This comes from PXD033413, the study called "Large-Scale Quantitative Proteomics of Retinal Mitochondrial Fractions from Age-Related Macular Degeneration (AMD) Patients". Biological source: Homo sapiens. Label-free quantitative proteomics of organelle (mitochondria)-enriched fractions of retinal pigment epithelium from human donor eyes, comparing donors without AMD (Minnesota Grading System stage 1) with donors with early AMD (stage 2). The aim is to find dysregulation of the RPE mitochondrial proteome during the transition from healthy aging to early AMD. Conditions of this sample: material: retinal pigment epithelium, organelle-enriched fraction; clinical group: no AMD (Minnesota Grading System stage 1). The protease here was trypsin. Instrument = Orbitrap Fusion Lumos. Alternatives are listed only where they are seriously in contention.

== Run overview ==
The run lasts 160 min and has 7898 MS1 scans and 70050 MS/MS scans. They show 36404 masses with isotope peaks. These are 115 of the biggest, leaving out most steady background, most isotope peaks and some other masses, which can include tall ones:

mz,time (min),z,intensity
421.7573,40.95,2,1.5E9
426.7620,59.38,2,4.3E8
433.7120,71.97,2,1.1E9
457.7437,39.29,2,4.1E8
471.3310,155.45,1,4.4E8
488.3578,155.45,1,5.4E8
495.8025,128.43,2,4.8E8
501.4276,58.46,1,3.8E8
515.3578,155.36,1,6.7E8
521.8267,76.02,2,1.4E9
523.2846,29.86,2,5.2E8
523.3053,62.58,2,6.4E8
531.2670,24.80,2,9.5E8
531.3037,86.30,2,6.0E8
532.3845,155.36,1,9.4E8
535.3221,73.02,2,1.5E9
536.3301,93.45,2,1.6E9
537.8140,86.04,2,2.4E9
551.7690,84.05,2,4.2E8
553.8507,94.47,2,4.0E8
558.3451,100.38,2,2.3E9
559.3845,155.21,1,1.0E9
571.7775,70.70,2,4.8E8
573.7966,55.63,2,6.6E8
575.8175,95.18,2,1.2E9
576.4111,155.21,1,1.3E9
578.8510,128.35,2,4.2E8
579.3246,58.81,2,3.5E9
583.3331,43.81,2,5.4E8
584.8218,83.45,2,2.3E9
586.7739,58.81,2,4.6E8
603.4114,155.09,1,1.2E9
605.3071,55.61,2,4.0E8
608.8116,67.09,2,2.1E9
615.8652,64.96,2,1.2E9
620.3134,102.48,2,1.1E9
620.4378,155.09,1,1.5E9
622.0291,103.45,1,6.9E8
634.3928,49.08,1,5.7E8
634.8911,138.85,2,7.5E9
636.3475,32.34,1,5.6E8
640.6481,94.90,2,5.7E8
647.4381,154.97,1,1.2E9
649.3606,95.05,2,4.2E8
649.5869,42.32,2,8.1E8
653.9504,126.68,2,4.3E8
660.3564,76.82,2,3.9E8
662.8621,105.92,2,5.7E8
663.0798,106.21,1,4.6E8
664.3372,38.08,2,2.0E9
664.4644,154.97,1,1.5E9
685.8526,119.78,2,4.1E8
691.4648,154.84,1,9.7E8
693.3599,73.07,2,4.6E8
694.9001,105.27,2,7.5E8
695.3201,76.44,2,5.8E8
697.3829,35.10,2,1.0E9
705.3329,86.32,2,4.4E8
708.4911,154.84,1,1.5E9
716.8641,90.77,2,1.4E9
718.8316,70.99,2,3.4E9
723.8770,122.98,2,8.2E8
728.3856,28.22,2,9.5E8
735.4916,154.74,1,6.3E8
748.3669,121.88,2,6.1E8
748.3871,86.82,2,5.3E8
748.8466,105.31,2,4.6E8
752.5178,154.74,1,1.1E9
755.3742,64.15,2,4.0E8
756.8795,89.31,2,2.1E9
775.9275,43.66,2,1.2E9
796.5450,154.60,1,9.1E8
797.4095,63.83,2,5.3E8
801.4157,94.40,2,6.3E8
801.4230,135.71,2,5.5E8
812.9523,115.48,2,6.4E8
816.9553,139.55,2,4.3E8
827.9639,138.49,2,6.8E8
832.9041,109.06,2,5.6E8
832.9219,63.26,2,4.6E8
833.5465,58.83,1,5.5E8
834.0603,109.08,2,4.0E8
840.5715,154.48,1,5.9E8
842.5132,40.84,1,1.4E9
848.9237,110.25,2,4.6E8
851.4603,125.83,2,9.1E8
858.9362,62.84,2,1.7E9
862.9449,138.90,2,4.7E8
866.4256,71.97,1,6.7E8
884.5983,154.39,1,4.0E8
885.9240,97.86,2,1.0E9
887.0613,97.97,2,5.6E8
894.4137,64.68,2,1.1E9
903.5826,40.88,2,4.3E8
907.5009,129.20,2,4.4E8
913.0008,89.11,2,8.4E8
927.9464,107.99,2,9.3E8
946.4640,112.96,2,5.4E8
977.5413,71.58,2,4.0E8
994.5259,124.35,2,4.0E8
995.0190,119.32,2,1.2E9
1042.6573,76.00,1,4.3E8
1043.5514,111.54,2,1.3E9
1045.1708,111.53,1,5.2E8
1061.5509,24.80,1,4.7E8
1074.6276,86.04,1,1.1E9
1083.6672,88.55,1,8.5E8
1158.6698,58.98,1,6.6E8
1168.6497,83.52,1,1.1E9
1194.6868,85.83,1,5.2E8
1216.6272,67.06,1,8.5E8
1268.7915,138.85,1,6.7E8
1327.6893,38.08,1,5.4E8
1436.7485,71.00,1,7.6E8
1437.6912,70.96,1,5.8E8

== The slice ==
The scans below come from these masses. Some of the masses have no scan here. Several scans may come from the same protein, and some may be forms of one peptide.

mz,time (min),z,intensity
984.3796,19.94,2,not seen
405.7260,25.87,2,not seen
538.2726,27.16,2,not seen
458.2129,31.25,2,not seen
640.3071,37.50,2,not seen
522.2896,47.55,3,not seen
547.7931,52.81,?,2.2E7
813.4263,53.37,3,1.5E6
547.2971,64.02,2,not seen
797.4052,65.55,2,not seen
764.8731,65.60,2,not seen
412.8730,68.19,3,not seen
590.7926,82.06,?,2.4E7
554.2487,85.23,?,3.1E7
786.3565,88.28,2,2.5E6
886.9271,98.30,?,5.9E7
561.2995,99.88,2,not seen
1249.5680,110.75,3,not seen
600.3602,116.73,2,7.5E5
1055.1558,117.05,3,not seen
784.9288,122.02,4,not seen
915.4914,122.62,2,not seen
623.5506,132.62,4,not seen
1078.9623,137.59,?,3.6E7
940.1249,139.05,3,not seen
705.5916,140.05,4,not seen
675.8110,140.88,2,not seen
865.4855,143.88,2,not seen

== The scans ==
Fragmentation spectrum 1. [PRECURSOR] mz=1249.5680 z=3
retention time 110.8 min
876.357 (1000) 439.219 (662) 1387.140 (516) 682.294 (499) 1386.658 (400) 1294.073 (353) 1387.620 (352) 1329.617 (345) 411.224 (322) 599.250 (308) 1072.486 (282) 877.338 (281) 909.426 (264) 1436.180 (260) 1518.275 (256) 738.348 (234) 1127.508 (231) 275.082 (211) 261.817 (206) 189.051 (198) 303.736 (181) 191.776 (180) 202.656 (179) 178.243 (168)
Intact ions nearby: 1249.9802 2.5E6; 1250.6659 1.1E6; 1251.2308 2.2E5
Likeliest peptide: [Gln->pyro-Glu]-QVDLC[Carbamidomethyl]NYVSVNGATAHPHIENDGTVYNIGNC[Carbamidomethyl]FGK
Chance of being right: 0.60
Assignments: 876.357: b7, 439.219: b4, 682.294: y6, 1329.617: y12, 411.224: a4, 599.250: b5, 1072.486: y9, 909.426: y8, 1436.180: y27^2, 275.082: internal C[Carbamidomethyl]N

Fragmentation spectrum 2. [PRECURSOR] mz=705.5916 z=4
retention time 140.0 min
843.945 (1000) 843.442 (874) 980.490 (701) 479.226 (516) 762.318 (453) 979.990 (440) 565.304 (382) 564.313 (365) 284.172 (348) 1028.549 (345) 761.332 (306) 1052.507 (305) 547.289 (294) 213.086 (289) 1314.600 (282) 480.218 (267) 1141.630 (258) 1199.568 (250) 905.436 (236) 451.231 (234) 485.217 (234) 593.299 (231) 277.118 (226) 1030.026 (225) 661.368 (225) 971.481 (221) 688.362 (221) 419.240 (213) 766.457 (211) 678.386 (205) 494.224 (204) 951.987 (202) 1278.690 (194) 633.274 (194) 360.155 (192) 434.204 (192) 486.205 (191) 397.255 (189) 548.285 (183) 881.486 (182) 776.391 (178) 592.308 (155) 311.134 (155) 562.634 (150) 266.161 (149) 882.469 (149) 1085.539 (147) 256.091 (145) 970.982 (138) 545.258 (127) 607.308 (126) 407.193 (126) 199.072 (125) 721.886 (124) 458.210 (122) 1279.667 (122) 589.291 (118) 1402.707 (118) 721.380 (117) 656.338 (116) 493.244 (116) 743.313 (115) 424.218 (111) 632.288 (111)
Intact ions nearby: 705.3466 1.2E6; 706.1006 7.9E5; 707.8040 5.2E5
Likeliest peptide: unidentified

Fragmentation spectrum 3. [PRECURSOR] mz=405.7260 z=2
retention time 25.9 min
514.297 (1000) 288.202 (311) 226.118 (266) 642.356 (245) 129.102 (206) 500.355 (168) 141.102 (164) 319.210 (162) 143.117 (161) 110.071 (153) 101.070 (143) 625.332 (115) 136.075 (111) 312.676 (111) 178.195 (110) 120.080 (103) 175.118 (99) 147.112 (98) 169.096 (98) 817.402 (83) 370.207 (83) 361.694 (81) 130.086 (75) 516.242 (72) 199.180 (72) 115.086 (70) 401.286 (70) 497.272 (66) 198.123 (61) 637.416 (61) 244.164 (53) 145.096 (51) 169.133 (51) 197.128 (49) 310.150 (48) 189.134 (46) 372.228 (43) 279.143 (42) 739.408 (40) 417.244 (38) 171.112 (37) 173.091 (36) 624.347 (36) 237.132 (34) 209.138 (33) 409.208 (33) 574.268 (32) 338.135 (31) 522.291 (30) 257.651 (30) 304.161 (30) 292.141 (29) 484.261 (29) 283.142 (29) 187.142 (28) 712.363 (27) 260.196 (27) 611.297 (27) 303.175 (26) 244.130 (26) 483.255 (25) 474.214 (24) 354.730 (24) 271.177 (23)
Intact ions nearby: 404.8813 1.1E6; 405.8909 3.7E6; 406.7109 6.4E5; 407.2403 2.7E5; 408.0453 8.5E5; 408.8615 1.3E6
Likeliest peptide: APQPEVR[Methyl]
Chance of being right: 0.85
Assignments: 514.297: y4, 288.202: y2, 226.118: internal PQ, 642.356: y5, 141.102: a2, 101.070: Imm-Q, 625.332: y5-17, 312.676: y5-18^2, 169.096: b2, 370.207: y6^2, 361.694: y6-17^2, 497.272: y4-17, 198.123: internal PQ-28, 189.134: y1, 279.143: b3-18, 739.408: y6, 417.244: y3, 624.347: y5-18, 257.651: y4^2, 271.177: y2-17

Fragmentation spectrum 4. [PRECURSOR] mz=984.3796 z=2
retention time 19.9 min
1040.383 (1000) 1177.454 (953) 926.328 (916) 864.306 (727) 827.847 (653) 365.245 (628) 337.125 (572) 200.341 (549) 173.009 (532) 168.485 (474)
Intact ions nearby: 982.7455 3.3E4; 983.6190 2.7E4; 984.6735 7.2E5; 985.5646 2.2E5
Likeliest peptide: LQC[Carbamidomethyl]TC[Carbamidomethyl]QHNTC[Carbamidomethyl]GGTC[Carbamidomethyl]DR
Chance of being right: 0.60
Assignments: 1040.383: y9, 1177.454: y10, 926.328: y8

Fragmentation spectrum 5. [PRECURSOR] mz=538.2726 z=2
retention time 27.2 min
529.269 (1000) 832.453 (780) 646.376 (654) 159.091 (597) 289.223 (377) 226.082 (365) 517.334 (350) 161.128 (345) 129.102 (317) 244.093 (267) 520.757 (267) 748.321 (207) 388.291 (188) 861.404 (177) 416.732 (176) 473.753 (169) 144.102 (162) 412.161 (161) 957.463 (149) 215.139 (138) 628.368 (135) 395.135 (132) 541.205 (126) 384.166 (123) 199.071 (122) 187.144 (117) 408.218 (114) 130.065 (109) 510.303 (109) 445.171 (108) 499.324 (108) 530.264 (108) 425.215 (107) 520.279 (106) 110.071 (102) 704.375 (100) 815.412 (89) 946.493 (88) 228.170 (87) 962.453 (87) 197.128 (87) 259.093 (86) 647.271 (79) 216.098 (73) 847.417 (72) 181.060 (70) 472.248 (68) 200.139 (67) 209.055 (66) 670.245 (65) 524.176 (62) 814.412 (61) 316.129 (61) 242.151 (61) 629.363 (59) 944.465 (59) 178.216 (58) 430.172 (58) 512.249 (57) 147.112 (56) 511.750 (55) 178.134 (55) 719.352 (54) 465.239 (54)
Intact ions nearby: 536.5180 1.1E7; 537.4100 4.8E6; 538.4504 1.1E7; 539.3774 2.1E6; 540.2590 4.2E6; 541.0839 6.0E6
Likeliest peptide: ENWEEVK[Methyl]K
Chance of being right: 0.70
Other candidates: ENWEEVKK[Methyl] - 0.20
Assignments (first sequence): 529.269: precursor-18^2, 832.453: y6, 646.376: y5, 159.091: Imm-W, 289.223: y2, 226.082: b2-18, 517.334: y4, 129.102: y1-18, 244.093: b2, 388.291: y3, 416.732: y6^2, 473.753: y7^2, 412.161: b3-18, 628.368: y5-18, 541.205: b4-18, 408.218: y6-17^2, 445.171: internal WEE, 499.324: y4-18, 946.493: y7, 259.093: internal EE, 216.098: a2, 670.245: b5-18, 316.129: internal WE, 430.172: b3, 147.112: y1, 465.239: y7-17^2

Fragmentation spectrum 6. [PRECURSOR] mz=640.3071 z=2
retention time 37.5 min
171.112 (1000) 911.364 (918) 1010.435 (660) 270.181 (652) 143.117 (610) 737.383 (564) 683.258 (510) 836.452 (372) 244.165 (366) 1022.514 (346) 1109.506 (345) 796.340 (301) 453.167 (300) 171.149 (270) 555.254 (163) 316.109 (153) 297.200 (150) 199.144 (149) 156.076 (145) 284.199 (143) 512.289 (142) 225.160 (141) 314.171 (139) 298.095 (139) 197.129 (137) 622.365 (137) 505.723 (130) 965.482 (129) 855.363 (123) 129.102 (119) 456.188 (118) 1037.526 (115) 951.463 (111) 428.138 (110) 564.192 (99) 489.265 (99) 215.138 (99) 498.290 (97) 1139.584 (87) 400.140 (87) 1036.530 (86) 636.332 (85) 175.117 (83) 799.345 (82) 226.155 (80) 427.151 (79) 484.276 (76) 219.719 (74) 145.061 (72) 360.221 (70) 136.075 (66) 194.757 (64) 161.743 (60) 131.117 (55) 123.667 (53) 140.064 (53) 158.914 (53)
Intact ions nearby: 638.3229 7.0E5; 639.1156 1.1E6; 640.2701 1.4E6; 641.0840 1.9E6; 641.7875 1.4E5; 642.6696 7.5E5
Likeliest peptide: AVVVDITEHC[Carbamidomethyl]H
Chance of being right: 0.99
Assignments: 171.112: b2, 911.364: y7, 1010.435: y8, 270.181: b3, 143.117: a2, 683.258: y5, 1109.506: y9, 796.340: y6, 453.167: y3, 171.149: internal VV-28, 555.254: y9^2, 316.109: y2, 199.144: internal VV, 156.076: y1, 314.171: internal VVD, 298.095: y2-18, 197.129: internal IT-18, 505.723: y8^2, 456.188: y7^2, 564.192: y4-18, 215.138: internal IT, 484.276: b5

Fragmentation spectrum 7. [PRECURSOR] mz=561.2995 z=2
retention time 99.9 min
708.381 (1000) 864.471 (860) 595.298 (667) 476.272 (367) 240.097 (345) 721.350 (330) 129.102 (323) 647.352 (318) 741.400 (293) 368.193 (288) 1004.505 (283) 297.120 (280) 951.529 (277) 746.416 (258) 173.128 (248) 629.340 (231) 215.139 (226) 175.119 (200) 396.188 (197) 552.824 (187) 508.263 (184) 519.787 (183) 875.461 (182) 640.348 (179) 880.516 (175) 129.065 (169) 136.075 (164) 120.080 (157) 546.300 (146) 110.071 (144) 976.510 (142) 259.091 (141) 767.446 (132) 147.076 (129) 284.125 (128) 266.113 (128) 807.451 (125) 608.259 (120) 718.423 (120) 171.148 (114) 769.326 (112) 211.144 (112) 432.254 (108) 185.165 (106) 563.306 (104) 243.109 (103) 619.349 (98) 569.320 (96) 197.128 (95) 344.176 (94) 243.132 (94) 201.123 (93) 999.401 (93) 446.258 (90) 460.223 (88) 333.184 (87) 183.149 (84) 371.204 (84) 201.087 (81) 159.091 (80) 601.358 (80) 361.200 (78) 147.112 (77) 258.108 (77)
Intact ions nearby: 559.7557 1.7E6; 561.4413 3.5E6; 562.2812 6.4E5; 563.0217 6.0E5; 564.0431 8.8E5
Likeliest peptide: unassigned
Part of the spectrum fits: EQGVLSFWR/2 at m/z 561.29, with 175.119: y1, 258.108: b2, 361.200: y2, 508.263: y3, 595.298: y4, 708.381: y5, 807.451: y6, 864.471: y7

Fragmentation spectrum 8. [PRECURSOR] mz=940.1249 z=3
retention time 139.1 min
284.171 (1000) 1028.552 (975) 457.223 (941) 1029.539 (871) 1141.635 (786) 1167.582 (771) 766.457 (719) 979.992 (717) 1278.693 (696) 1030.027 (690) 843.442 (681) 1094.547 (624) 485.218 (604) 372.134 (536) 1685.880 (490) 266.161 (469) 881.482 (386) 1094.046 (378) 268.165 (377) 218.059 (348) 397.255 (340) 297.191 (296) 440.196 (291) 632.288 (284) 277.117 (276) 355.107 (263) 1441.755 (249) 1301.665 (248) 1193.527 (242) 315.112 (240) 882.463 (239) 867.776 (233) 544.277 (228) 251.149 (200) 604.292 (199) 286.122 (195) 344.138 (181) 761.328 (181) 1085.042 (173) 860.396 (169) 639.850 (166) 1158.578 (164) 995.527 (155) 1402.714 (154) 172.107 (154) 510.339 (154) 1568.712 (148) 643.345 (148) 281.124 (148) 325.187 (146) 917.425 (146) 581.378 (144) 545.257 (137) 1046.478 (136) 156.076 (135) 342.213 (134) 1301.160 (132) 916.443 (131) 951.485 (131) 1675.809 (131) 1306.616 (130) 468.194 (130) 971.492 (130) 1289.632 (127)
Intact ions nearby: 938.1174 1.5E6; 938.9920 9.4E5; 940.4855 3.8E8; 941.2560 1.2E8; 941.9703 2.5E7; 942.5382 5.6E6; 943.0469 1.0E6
Likeliest peptide: C[Carbamidomethyl]GPGLFEVGSEPFYHLFDGQALLHK
Chance of being right: 0.99
Assignments: 284.171: y2, 1028.552: y9, 457.223: a5, 1141.635: y10, 1167.582: y20^2, 766.457: y7, 979.992: y17^2, 1278.693: y11, 843.442: y14^2, 1094.547: y19^2 iso1, 485.218: b5, 372.134: b4, 1685.880: y14, 266.161: y2-18, 881.482: y8, 1094.046: y19^2, 268.165: internal PGL, 218.059: b2, 397.255: y3, 632.288: b6, 277.117: internal FE, 1441.755: y12, 1301.665: y23^2 iso1, 315.112: b3, 867.776: y23^3, 544.277: internal PGLFE, 251.149: internal HL, 604.292: a6, 344.138: a4, 761.328: b7, 1085.042: y19-18^2, 860.396: b8, 639.850: y11^2, 1158.578: y20-18^2, 510.339: y4, 643.345: internal PGLFEV, 325.187: internal GPGL, 917.425: b9, 581.378: y5, 1301.160: y23^2, 951.485: y16^2

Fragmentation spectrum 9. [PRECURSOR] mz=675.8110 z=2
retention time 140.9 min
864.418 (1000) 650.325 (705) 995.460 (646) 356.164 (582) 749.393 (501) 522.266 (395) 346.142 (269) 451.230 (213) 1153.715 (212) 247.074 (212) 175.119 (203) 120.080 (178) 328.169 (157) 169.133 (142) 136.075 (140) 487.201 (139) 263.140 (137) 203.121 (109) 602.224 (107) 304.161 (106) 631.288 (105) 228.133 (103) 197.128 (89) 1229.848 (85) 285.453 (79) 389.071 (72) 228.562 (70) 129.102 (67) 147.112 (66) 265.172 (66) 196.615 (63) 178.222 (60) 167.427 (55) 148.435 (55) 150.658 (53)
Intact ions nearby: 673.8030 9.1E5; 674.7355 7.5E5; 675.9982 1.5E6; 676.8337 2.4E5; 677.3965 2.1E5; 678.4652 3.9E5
Likeliest peptide: C[Pyro-carbamidomethyl]LVMDVQAFER
Chance of being right: 0.70
Assignments: 864.418: y7, 650.325: y5, 995.460: y8, 356.164: b3, 749.393: y6, 522.266: y4, 346.142: internal VMD, 451.230: y3, 247.074: internal MD, 175.119: y1, 120.080: Imm-F, 328.169: a3, 487.201: b4, 602.224: b5, 304.161: y2, 228.133: internal VQ

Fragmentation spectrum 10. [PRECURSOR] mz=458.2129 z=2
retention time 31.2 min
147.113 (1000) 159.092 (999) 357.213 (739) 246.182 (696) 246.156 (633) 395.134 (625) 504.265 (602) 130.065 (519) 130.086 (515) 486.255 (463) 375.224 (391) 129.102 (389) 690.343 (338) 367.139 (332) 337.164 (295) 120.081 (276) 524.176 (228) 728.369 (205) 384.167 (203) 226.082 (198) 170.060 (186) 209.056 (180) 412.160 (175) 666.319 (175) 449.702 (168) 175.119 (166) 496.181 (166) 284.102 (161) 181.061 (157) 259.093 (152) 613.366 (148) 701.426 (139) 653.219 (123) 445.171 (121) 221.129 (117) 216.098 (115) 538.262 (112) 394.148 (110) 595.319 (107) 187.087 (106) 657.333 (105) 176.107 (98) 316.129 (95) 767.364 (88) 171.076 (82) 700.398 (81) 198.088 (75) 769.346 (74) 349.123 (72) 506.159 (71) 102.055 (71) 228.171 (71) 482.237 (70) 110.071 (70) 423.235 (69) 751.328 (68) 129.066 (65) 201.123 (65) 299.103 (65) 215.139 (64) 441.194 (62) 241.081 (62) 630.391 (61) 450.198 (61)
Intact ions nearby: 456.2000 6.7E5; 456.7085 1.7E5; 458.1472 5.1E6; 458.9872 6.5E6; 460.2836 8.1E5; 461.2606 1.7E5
Likeliest peptide: [Glu->pyro-Glu]-ENWEEVK
Chance of being right: 0.70
Assignments: 147.113: y1, 159.092: Imm-W, 357.213: y3-18, 246.182: y2, 395.134: b3-17, 504.265: y4, 130.086: y1-17, 486.255: y4-18, 375.224: y3, 129.102: y1-18, 690.343: y5, 337.164: y5-17^2, 524.176: b4-17, 384.167: a3, 226.082: b2, 209.056: b2-17, 412.160: b3, 449.702: precursor-17^2, 259.093: internal EE, 653.219: b5-17, 445.171: internal WEE, 394.148: b3-18, 316.129: internal WE, 198.088: a2, 102.055: Imm-E, 228.171: y2-18, 241.081: internal EE-18

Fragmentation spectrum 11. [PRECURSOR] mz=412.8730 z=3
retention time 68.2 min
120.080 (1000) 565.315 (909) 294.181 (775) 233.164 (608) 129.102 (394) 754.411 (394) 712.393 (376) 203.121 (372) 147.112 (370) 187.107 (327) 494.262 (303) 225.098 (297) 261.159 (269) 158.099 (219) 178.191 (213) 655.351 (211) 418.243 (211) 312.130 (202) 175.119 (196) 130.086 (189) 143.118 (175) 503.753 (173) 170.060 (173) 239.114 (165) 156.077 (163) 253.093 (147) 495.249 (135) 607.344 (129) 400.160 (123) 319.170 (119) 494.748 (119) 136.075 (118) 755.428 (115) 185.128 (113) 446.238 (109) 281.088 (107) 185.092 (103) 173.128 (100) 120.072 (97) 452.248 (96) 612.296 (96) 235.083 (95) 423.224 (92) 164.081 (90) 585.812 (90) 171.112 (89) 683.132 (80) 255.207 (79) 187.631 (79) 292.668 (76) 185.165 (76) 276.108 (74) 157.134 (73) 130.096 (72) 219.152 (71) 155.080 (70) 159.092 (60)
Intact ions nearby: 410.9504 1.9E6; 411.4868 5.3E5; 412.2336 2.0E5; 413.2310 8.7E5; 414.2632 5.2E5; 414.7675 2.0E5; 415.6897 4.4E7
Likeliest peptide: unidentified

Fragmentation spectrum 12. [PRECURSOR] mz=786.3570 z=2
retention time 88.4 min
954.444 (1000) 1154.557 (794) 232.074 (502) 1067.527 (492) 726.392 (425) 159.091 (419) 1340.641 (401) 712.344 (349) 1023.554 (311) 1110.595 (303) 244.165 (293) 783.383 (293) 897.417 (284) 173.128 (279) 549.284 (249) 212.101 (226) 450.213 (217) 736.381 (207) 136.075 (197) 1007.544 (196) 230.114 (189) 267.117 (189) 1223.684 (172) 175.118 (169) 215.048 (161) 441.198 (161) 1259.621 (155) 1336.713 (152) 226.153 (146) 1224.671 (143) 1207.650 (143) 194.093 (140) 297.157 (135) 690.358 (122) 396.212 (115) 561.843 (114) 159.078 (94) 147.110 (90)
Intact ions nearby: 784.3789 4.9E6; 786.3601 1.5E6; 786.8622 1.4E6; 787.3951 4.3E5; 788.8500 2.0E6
Likeliest peptide: AC[Carbamidomethyl]WSLGNAYVSMGR
Chance of being right: 0.99
Assignments: 954.444: y9, 1154.557: y11, 232.074: b2, 1067.527: y10, 159.091: Imm-W, 1340.641: y12, 712.344: y6, 783.383: y7, 897.417: y8, 549.284: y5, 450.213: y4, 136.075: Imm-Y, 175.118: y1

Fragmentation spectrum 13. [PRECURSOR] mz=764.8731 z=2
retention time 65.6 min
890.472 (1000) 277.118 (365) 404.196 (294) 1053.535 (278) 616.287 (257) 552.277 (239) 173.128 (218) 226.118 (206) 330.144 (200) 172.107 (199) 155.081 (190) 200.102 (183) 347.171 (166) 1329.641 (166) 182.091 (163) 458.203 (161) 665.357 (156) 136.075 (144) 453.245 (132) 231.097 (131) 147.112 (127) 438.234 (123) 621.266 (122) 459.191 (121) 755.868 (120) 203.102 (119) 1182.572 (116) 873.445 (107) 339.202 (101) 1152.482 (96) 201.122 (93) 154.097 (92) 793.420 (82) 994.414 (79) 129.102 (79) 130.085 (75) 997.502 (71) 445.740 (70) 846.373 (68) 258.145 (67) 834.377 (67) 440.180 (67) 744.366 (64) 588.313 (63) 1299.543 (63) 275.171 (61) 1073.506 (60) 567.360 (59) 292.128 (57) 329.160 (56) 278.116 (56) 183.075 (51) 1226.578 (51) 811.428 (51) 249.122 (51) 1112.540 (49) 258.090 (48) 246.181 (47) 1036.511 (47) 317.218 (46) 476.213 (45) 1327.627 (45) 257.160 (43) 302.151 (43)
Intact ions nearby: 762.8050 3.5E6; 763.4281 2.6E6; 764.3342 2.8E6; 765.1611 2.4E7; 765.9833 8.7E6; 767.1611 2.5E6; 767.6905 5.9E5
Likeliest peptide: not identified

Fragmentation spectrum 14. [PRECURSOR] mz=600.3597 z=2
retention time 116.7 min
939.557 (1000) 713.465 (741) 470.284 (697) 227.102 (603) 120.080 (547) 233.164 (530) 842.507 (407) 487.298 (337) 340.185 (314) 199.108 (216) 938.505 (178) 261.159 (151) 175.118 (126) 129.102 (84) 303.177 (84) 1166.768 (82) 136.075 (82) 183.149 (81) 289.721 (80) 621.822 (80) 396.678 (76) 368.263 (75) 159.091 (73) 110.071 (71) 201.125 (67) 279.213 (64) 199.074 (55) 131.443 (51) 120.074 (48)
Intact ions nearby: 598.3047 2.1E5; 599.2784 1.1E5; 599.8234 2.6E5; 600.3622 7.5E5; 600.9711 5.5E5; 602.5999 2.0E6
Likeliest peptide: FLPEILALQR
Chance of being right: 0.99
Assignments: 939.557: y8, 713.465: y6, 470.284: y8^2, 227.102: internal PE, 120.080: Imm-F, 233.164: a2, 842.507: y7, 487.298: y4, 340.185: internal LPE, 199.108: internal PE-28, 261.159: b2, 175.118: y1, 303.177: y2

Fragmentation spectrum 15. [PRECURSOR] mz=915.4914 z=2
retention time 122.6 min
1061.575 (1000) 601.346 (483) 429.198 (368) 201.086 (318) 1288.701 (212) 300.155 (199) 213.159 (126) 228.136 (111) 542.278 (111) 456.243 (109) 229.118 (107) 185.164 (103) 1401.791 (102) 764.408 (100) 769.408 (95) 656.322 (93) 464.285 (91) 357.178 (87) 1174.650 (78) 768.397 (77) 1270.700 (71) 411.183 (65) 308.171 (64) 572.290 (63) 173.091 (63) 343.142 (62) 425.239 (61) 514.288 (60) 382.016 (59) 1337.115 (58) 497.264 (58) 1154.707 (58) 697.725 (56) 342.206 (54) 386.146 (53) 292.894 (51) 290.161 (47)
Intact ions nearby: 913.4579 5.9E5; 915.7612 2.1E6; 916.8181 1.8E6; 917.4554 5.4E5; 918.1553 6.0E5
Likeliest peptide: AEVEINIP[Oxidation]VTFHGLFK
Chance of being right: 0.50
Other candidates: AEVEINIPVTFH[Oxidation]GLFK - 0.10
Assignments (first sequence): 1061.575: y9, 601.346: y5, 429.198: b4, 201.086: b2, 1288.701: y11, 300.155: b3, 228.136: internal IN, 542.278: b5, 456.243: internal VEIN, 229.118: internal EV, 1401.791: y12, 769.408: b7, 656.322: b6, 464.285: y4, 357.178: internal EIN, 1174.650: y10, 1270.700: y11-18, 411.183: b4-18, 308.171: internal HGL, 173.091: a2, 514.288: a5

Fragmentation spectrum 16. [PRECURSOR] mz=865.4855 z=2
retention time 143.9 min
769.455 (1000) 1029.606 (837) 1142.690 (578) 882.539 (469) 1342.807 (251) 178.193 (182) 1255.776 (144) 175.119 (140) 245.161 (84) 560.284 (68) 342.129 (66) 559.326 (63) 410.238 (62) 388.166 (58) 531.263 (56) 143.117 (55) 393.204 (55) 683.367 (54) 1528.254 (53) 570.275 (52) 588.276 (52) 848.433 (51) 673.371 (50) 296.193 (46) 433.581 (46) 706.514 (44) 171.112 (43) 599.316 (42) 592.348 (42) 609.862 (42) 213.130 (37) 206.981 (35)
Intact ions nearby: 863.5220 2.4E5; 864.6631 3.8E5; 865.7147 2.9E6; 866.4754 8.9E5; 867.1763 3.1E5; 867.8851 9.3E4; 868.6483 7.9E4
Likeliest peptide: GLGC[Carbamidomethyl]SLLFIPLGLVDR
Chance of being right: 0.99
Assignments: 769.455: y7, 1029.606: y9, 1142.690: y10, 882.539: y8, 1342.807: y12, 1255.776: y11, 175.119: y1, 560.284: a6, 388.166: b4, 143.117: a2, 570.275: b6-18, 588.276: b6, 848.433: b8, 171.112: b2

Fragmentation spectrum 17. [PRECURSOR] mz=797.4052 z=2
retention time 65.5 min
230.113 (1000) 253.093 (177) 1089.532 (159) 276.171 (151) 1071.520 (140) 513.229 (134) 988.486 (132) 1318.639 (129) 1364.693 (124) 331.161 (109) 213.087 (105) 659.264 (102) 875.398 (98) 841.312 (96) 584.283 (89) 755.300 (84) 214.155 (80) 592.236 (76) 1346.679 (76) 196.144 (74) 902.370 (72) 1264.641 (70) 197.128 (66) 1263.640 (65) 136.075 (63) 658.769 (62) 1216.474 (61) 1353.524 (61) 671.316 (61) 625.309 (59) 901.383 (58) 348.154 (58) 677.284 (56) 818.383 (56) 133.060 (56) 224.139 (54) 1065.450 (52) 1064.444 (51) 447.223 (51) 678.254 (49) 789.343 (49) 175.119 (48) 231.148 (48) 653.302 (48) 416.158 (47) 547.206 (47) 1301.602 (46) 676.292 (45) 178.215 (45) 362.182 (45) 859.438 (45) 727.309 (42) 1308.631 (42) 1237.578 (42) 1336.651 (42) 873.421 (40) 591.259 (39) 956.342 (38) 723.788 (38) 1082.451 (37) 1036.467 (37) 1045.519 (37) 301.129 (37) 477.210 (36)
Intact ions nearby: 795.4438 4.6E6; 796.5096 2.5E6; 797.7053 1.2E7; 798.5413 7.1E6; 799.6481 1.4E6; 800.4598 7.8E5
Likeliest peptide: FKPSYVHSFGLTPN
Chance of being right: 0.80
Assignments: 230.113: y2, 276.171: b2, 1318.639: y12, 1364.693: b12, 331.161: y3, 213.087: y2-17, 584.283: internal PSYVH, 1346.679: b12-18, 1264.641: b11 iso1, 1263.640: b11, 136.075: Imm-Y, 671.316: internal PSYVHS, 348.154: internal PSY, 133.060: y1, 447.223: internal PSYV, 1301.602: y12-17, 859.438: b7

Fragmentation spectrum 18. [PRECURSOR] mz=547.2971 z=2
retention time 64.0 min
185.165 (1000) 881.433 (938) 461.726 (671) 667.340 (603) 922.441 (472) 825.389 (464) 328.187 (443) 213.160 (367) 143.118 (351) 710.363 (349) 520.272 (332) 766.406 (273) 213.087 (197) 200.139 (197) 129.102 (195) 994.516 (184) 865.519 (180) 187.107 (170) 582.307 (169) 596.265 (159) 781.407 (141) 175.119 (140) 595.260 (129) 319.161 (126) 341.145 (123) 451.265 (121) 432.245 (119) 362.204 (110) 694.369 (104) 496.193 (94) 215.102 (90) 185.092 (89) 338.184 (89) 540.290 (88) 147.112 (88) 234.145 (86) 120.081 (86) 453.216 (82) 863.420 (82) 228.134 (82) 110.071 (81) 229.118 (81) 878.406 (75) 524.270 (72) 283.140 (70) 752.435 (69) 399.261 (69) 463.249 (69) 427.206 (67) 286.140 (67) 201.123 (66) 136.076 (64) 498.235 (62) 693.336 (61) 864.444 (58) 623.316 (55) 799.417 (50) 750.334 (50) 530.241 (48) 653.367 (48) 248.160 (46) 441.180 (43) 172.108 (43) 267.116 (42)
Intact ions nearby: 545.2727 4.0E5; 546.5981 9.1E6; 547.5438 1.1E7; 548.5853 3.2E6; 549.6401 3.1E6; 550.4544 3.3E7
Likeliest peptide: VLDVFGTGASK
Chance of being right: 0.99
Assignments: 185.165: a2, 881.433: y9, 667.340: y7, 328.187: b3, 213.160: b2, 520.272: y6, 766.406: y8, 129.102: y1-18, 994.516: y10, 187.107: internal DV-28, 362.204: y4, 215.102: internal DV, 147.112: y1, 234.145: y2, 120.081: Imm-F, 863.420: y9-18, 229.118: internal LD, 463.249: y5, 201.123: internal LD-28

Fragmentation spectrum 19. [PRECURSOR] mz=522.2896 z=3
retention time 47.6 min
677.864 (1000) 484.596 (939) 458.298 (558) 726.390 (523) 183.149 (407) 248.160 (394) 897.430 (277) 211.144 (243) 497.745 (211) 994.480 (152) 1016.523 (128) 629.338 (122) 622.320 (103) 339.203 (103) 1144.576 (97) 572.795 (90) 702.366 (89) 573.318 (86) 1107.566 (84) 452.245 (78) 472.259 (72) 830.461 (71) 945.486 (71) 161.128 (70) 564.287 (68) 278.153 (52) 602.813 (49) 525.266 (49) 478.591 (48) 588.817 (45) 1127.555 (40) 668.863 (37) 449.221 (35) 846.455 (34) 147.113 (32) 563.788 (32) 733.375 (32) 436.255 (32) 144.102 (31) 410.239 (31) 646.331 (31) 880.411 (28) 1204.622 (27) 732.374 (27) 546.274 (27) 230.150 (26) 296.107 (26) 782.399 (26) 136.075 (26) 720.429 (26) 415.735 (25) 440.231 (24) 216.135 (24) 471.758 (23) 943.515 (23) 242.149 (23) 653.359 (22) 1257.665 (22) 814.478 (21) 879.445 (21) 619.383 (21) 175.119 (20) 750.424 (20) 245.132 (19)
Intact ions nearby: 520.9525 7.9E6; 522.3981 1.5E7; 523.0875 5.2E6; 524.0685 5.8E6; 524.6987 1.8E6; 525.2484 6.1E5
Likeliest peptide: none found

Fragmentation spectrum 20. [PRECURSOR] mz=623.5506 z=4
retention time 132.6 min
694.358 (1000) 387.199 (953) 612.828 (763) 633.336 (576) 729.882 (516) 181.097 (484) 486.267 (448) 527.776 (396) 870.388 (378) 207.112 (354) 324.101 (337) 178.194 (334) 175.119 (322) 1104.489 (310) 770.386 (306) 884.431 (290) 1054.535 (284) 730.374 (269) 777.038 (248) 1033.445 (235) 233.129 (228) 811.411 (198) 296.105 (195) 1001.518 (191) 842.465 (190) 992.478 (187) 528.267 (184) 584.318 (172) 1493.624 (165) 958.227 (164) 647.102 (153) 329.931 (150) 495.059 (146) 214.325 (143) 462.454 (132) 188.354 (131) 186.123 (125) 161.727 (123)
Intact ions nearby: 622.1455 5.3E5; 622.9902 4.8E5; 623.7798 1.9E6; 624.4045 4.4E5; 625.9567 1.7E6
Likeliest peptide: YC[Carbamidomethyl]GKPYTYAYGLGLNHFVPDR
Chance of being right: 0.99
Assignments: 694.358: y12^2, 387.199: y3, 612.828: y11^2, 633.336: y5, 729.882: y13^2, 486.267: y4, 527.776: y9^2, 870.388: b7, 324.101: b2, 175.119: y1, 1104.489: b9, 770.386: y6, 884.431: y7, 1054.535: y9, 1033.445: b8, 811.411: y14^2, 296.105: a2, 584.318: y10^2, 186.123: internal GK

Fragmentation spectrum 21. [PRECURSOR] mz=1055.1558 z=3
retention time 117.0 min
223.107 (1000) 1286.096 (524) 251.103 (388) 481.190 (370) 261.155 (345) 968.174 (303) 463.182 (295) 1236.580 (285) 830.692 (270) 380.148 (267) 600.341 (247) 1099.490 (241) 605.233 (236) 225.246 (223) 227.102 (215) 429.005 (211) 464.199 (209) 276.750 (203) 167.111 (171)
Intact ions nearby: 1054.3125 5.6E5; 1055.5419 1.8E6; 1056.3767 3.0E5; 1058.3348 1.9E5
Likeliest peptide: SYETLVDFDNHLDDIRNDWTNPEINK
Chance of being right: 0.60
Assignments: 223.107: a2, 251.103: b2, 481.190: b4, 261.155: y2, 463.182: b4-18, 380.148: b3, 600.341: y5, 1099.490: y9-17, 227.102: internal PE

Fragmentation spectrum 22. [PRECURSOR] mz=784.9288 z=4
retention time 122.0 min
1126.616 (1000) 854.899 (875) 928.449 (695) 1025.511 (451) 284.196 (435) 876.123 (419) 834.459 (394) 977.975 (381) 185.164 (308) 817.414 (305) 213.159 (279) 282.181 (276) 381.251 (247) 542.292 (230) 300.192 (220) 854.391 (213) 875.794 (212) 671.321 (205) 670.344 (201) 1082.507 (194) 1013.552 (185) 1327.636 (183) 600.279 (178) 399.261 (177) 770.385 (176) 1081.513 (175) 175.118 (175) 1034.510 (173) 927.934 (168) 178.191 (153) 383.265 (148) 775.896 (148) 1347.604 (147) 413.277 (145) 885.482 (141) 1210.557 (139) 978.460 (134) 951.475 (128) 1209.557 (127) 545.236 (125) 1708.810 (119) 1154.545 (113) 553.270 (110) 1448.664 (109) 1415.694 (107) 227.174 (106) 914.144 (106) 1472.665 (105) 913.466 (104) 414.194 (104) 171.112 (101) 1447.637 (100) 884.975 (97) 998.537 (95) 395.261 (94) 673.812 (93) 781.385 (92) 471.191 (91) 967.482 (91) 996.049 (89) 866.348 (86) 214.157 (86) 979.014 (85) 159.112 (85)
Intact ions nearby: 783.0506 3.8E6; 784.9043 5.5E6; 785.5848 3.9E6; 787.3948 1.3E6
Likeliest peptide: VLSVLPGSGMGIAVSTPSTQKPLVFGAMVHR
Chance of being right: 0.90
Assignments: 1126.616: y10, 876.123: y26^3 iso1, 834.459: y15^2, 185.164: a2, 817.414: y7, 213.159: b2, 282.181: b3-18, 381.251: b4-18, 542.292: y4, 300.192: b3, 875.794: y26^3, 670.344: y6, 1013.552: y19^2, 399.261: b4, 175.118: y1, 413.277: internal LSVL, 885.482: y16^2 iso1, 884.975: y16^2, 998.537: b11
Probable co-eluting peptide: LGLLVFPYTHQNWEVQYSR/3 at m/z 784.07, with 171.112: b2, 284.196: b3, 553.270: y4, 781.385: y6, 1081.513: y8, 1209.557: y9

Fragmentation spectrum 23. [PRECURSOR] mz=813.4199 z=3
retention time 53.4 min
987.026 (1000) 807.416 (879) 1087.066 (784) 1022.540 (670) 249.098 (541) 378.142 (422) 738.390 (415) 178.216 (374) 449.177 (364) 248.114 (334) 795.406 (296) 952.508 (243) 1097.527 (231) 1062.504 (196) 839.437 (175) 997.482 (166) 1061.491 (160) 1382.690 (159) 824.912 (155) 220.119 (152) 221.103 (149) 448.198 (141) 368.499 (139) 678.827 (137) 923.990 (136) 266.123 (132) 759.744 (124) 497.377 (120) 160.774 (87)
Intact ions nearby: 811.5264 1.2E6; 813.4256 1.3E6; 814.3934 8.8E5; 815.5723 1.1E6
Likeliest peptide: QHEAPSNRPLNELLTPQGPSPR
Chance of being right: 0.90
Assignments: 987.026: y18^2, 807.416: precursor-18^3, 1087.066: y20^2, 1022.540: y19^2, 249.098: b2-17, 378.142: b3-17, 738.390: y7, 449.177: b4-17, 248.114: b2-18, 952.508: y9, 839.437: y8, 220.119: y4-17^2, 448.198: b4-18, 678.827: b12-17^2, 266.123: b2

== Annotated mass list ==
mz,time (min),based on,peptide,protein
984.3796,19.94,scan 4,LQC[Carbamidomethyl]TC[Carbamidomethyl]QHNTC[Carbamidomethyl]GGTC[Carbamidomethyl]DR (uncertain),"LAMA5, if the peptide is right"
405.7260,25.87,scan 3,APQPEVR[Methyl],RPE65
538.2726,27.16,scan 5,ENWEEVK[Methyl]K (site uncertain),RPE65
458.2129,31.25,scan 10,[Glu->pyro-Glu]-ENWEEVK (uncertain),"RPE65, if the peptide is right"
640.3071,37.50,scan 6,AVVVDITEHC[Carbamidomethyl]H,SLC31A1
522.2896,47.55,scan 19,not assigned,-
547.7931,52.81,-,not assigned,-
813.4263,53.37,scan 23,QHEAPSNRPLNELLTPQGPSPR,ARAF
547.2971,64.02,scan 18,VLDVFGTGASK,TMEM135
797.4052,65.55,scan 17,FKPSYVHSFGLTPN (uncertain),"RPE65, if the peptide is right"
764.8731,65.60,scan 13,not assigned,-
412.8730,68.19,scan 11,not assigned,-
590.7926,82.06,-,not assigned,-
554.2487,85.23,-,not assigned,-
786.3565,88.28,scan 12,AC[Carbamidomethyl]WSLGNAYVSMGR,GPSM1
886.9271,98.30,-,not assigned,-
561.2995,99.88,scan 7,not assigned,-
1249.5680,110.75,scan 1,[Gln->pyro-Glu]-QVDLC[Carbamidomethyl]NYVSVNGATAHPHIENDGTVYNIGNC[Carbamidomethyl]FGK (uncertain),"RPE65, if the peptide is right"
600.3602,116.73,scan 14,FLPEILALQR,RNF213
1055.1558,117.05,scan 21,SYETLVDFDNHLDDIRNDWTNPEINK (uncertain),"EMC8, if the peptide is right"
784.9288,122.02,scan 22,VLSVLPGSGMGIAVSTPSTQKPLVFGAMVHR,GRAMD4
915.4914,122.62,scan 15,AEVEINIP[Oxidation]VTFHGLFK (only a guess),"RPE65, if the peptide is right"
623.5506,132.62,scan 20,YC[Carbamidomethyl]GKPYTYAYGLGLNHFVPDR,RPE65
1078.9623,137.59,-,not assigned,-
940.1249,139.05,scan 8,C[Carbamidomethyl]GPGLFEVGSEPFYHLFDGQALLHK,RPE65
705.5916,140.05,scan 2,not assigned,-
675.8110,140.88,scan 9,C[Pyro-carbamidomethyl]LVMDVQAFER (uncertain),"PRKAR2A, if the peptide is right"
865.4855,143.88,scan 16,GLGC[Carbamidomethyl]SLLFIPLGLVDR,ALG12

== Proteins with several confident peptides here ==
- Scans 3, 5, 8 and 20: 4 peptides of Retinoid isomerohydrolase (RPE65, Q16518). These scans cover residues 45-69, 348-355, 360-366 and 426-446 of its 533 residues. Scans 1, 10, 15 and 17 may belong here too.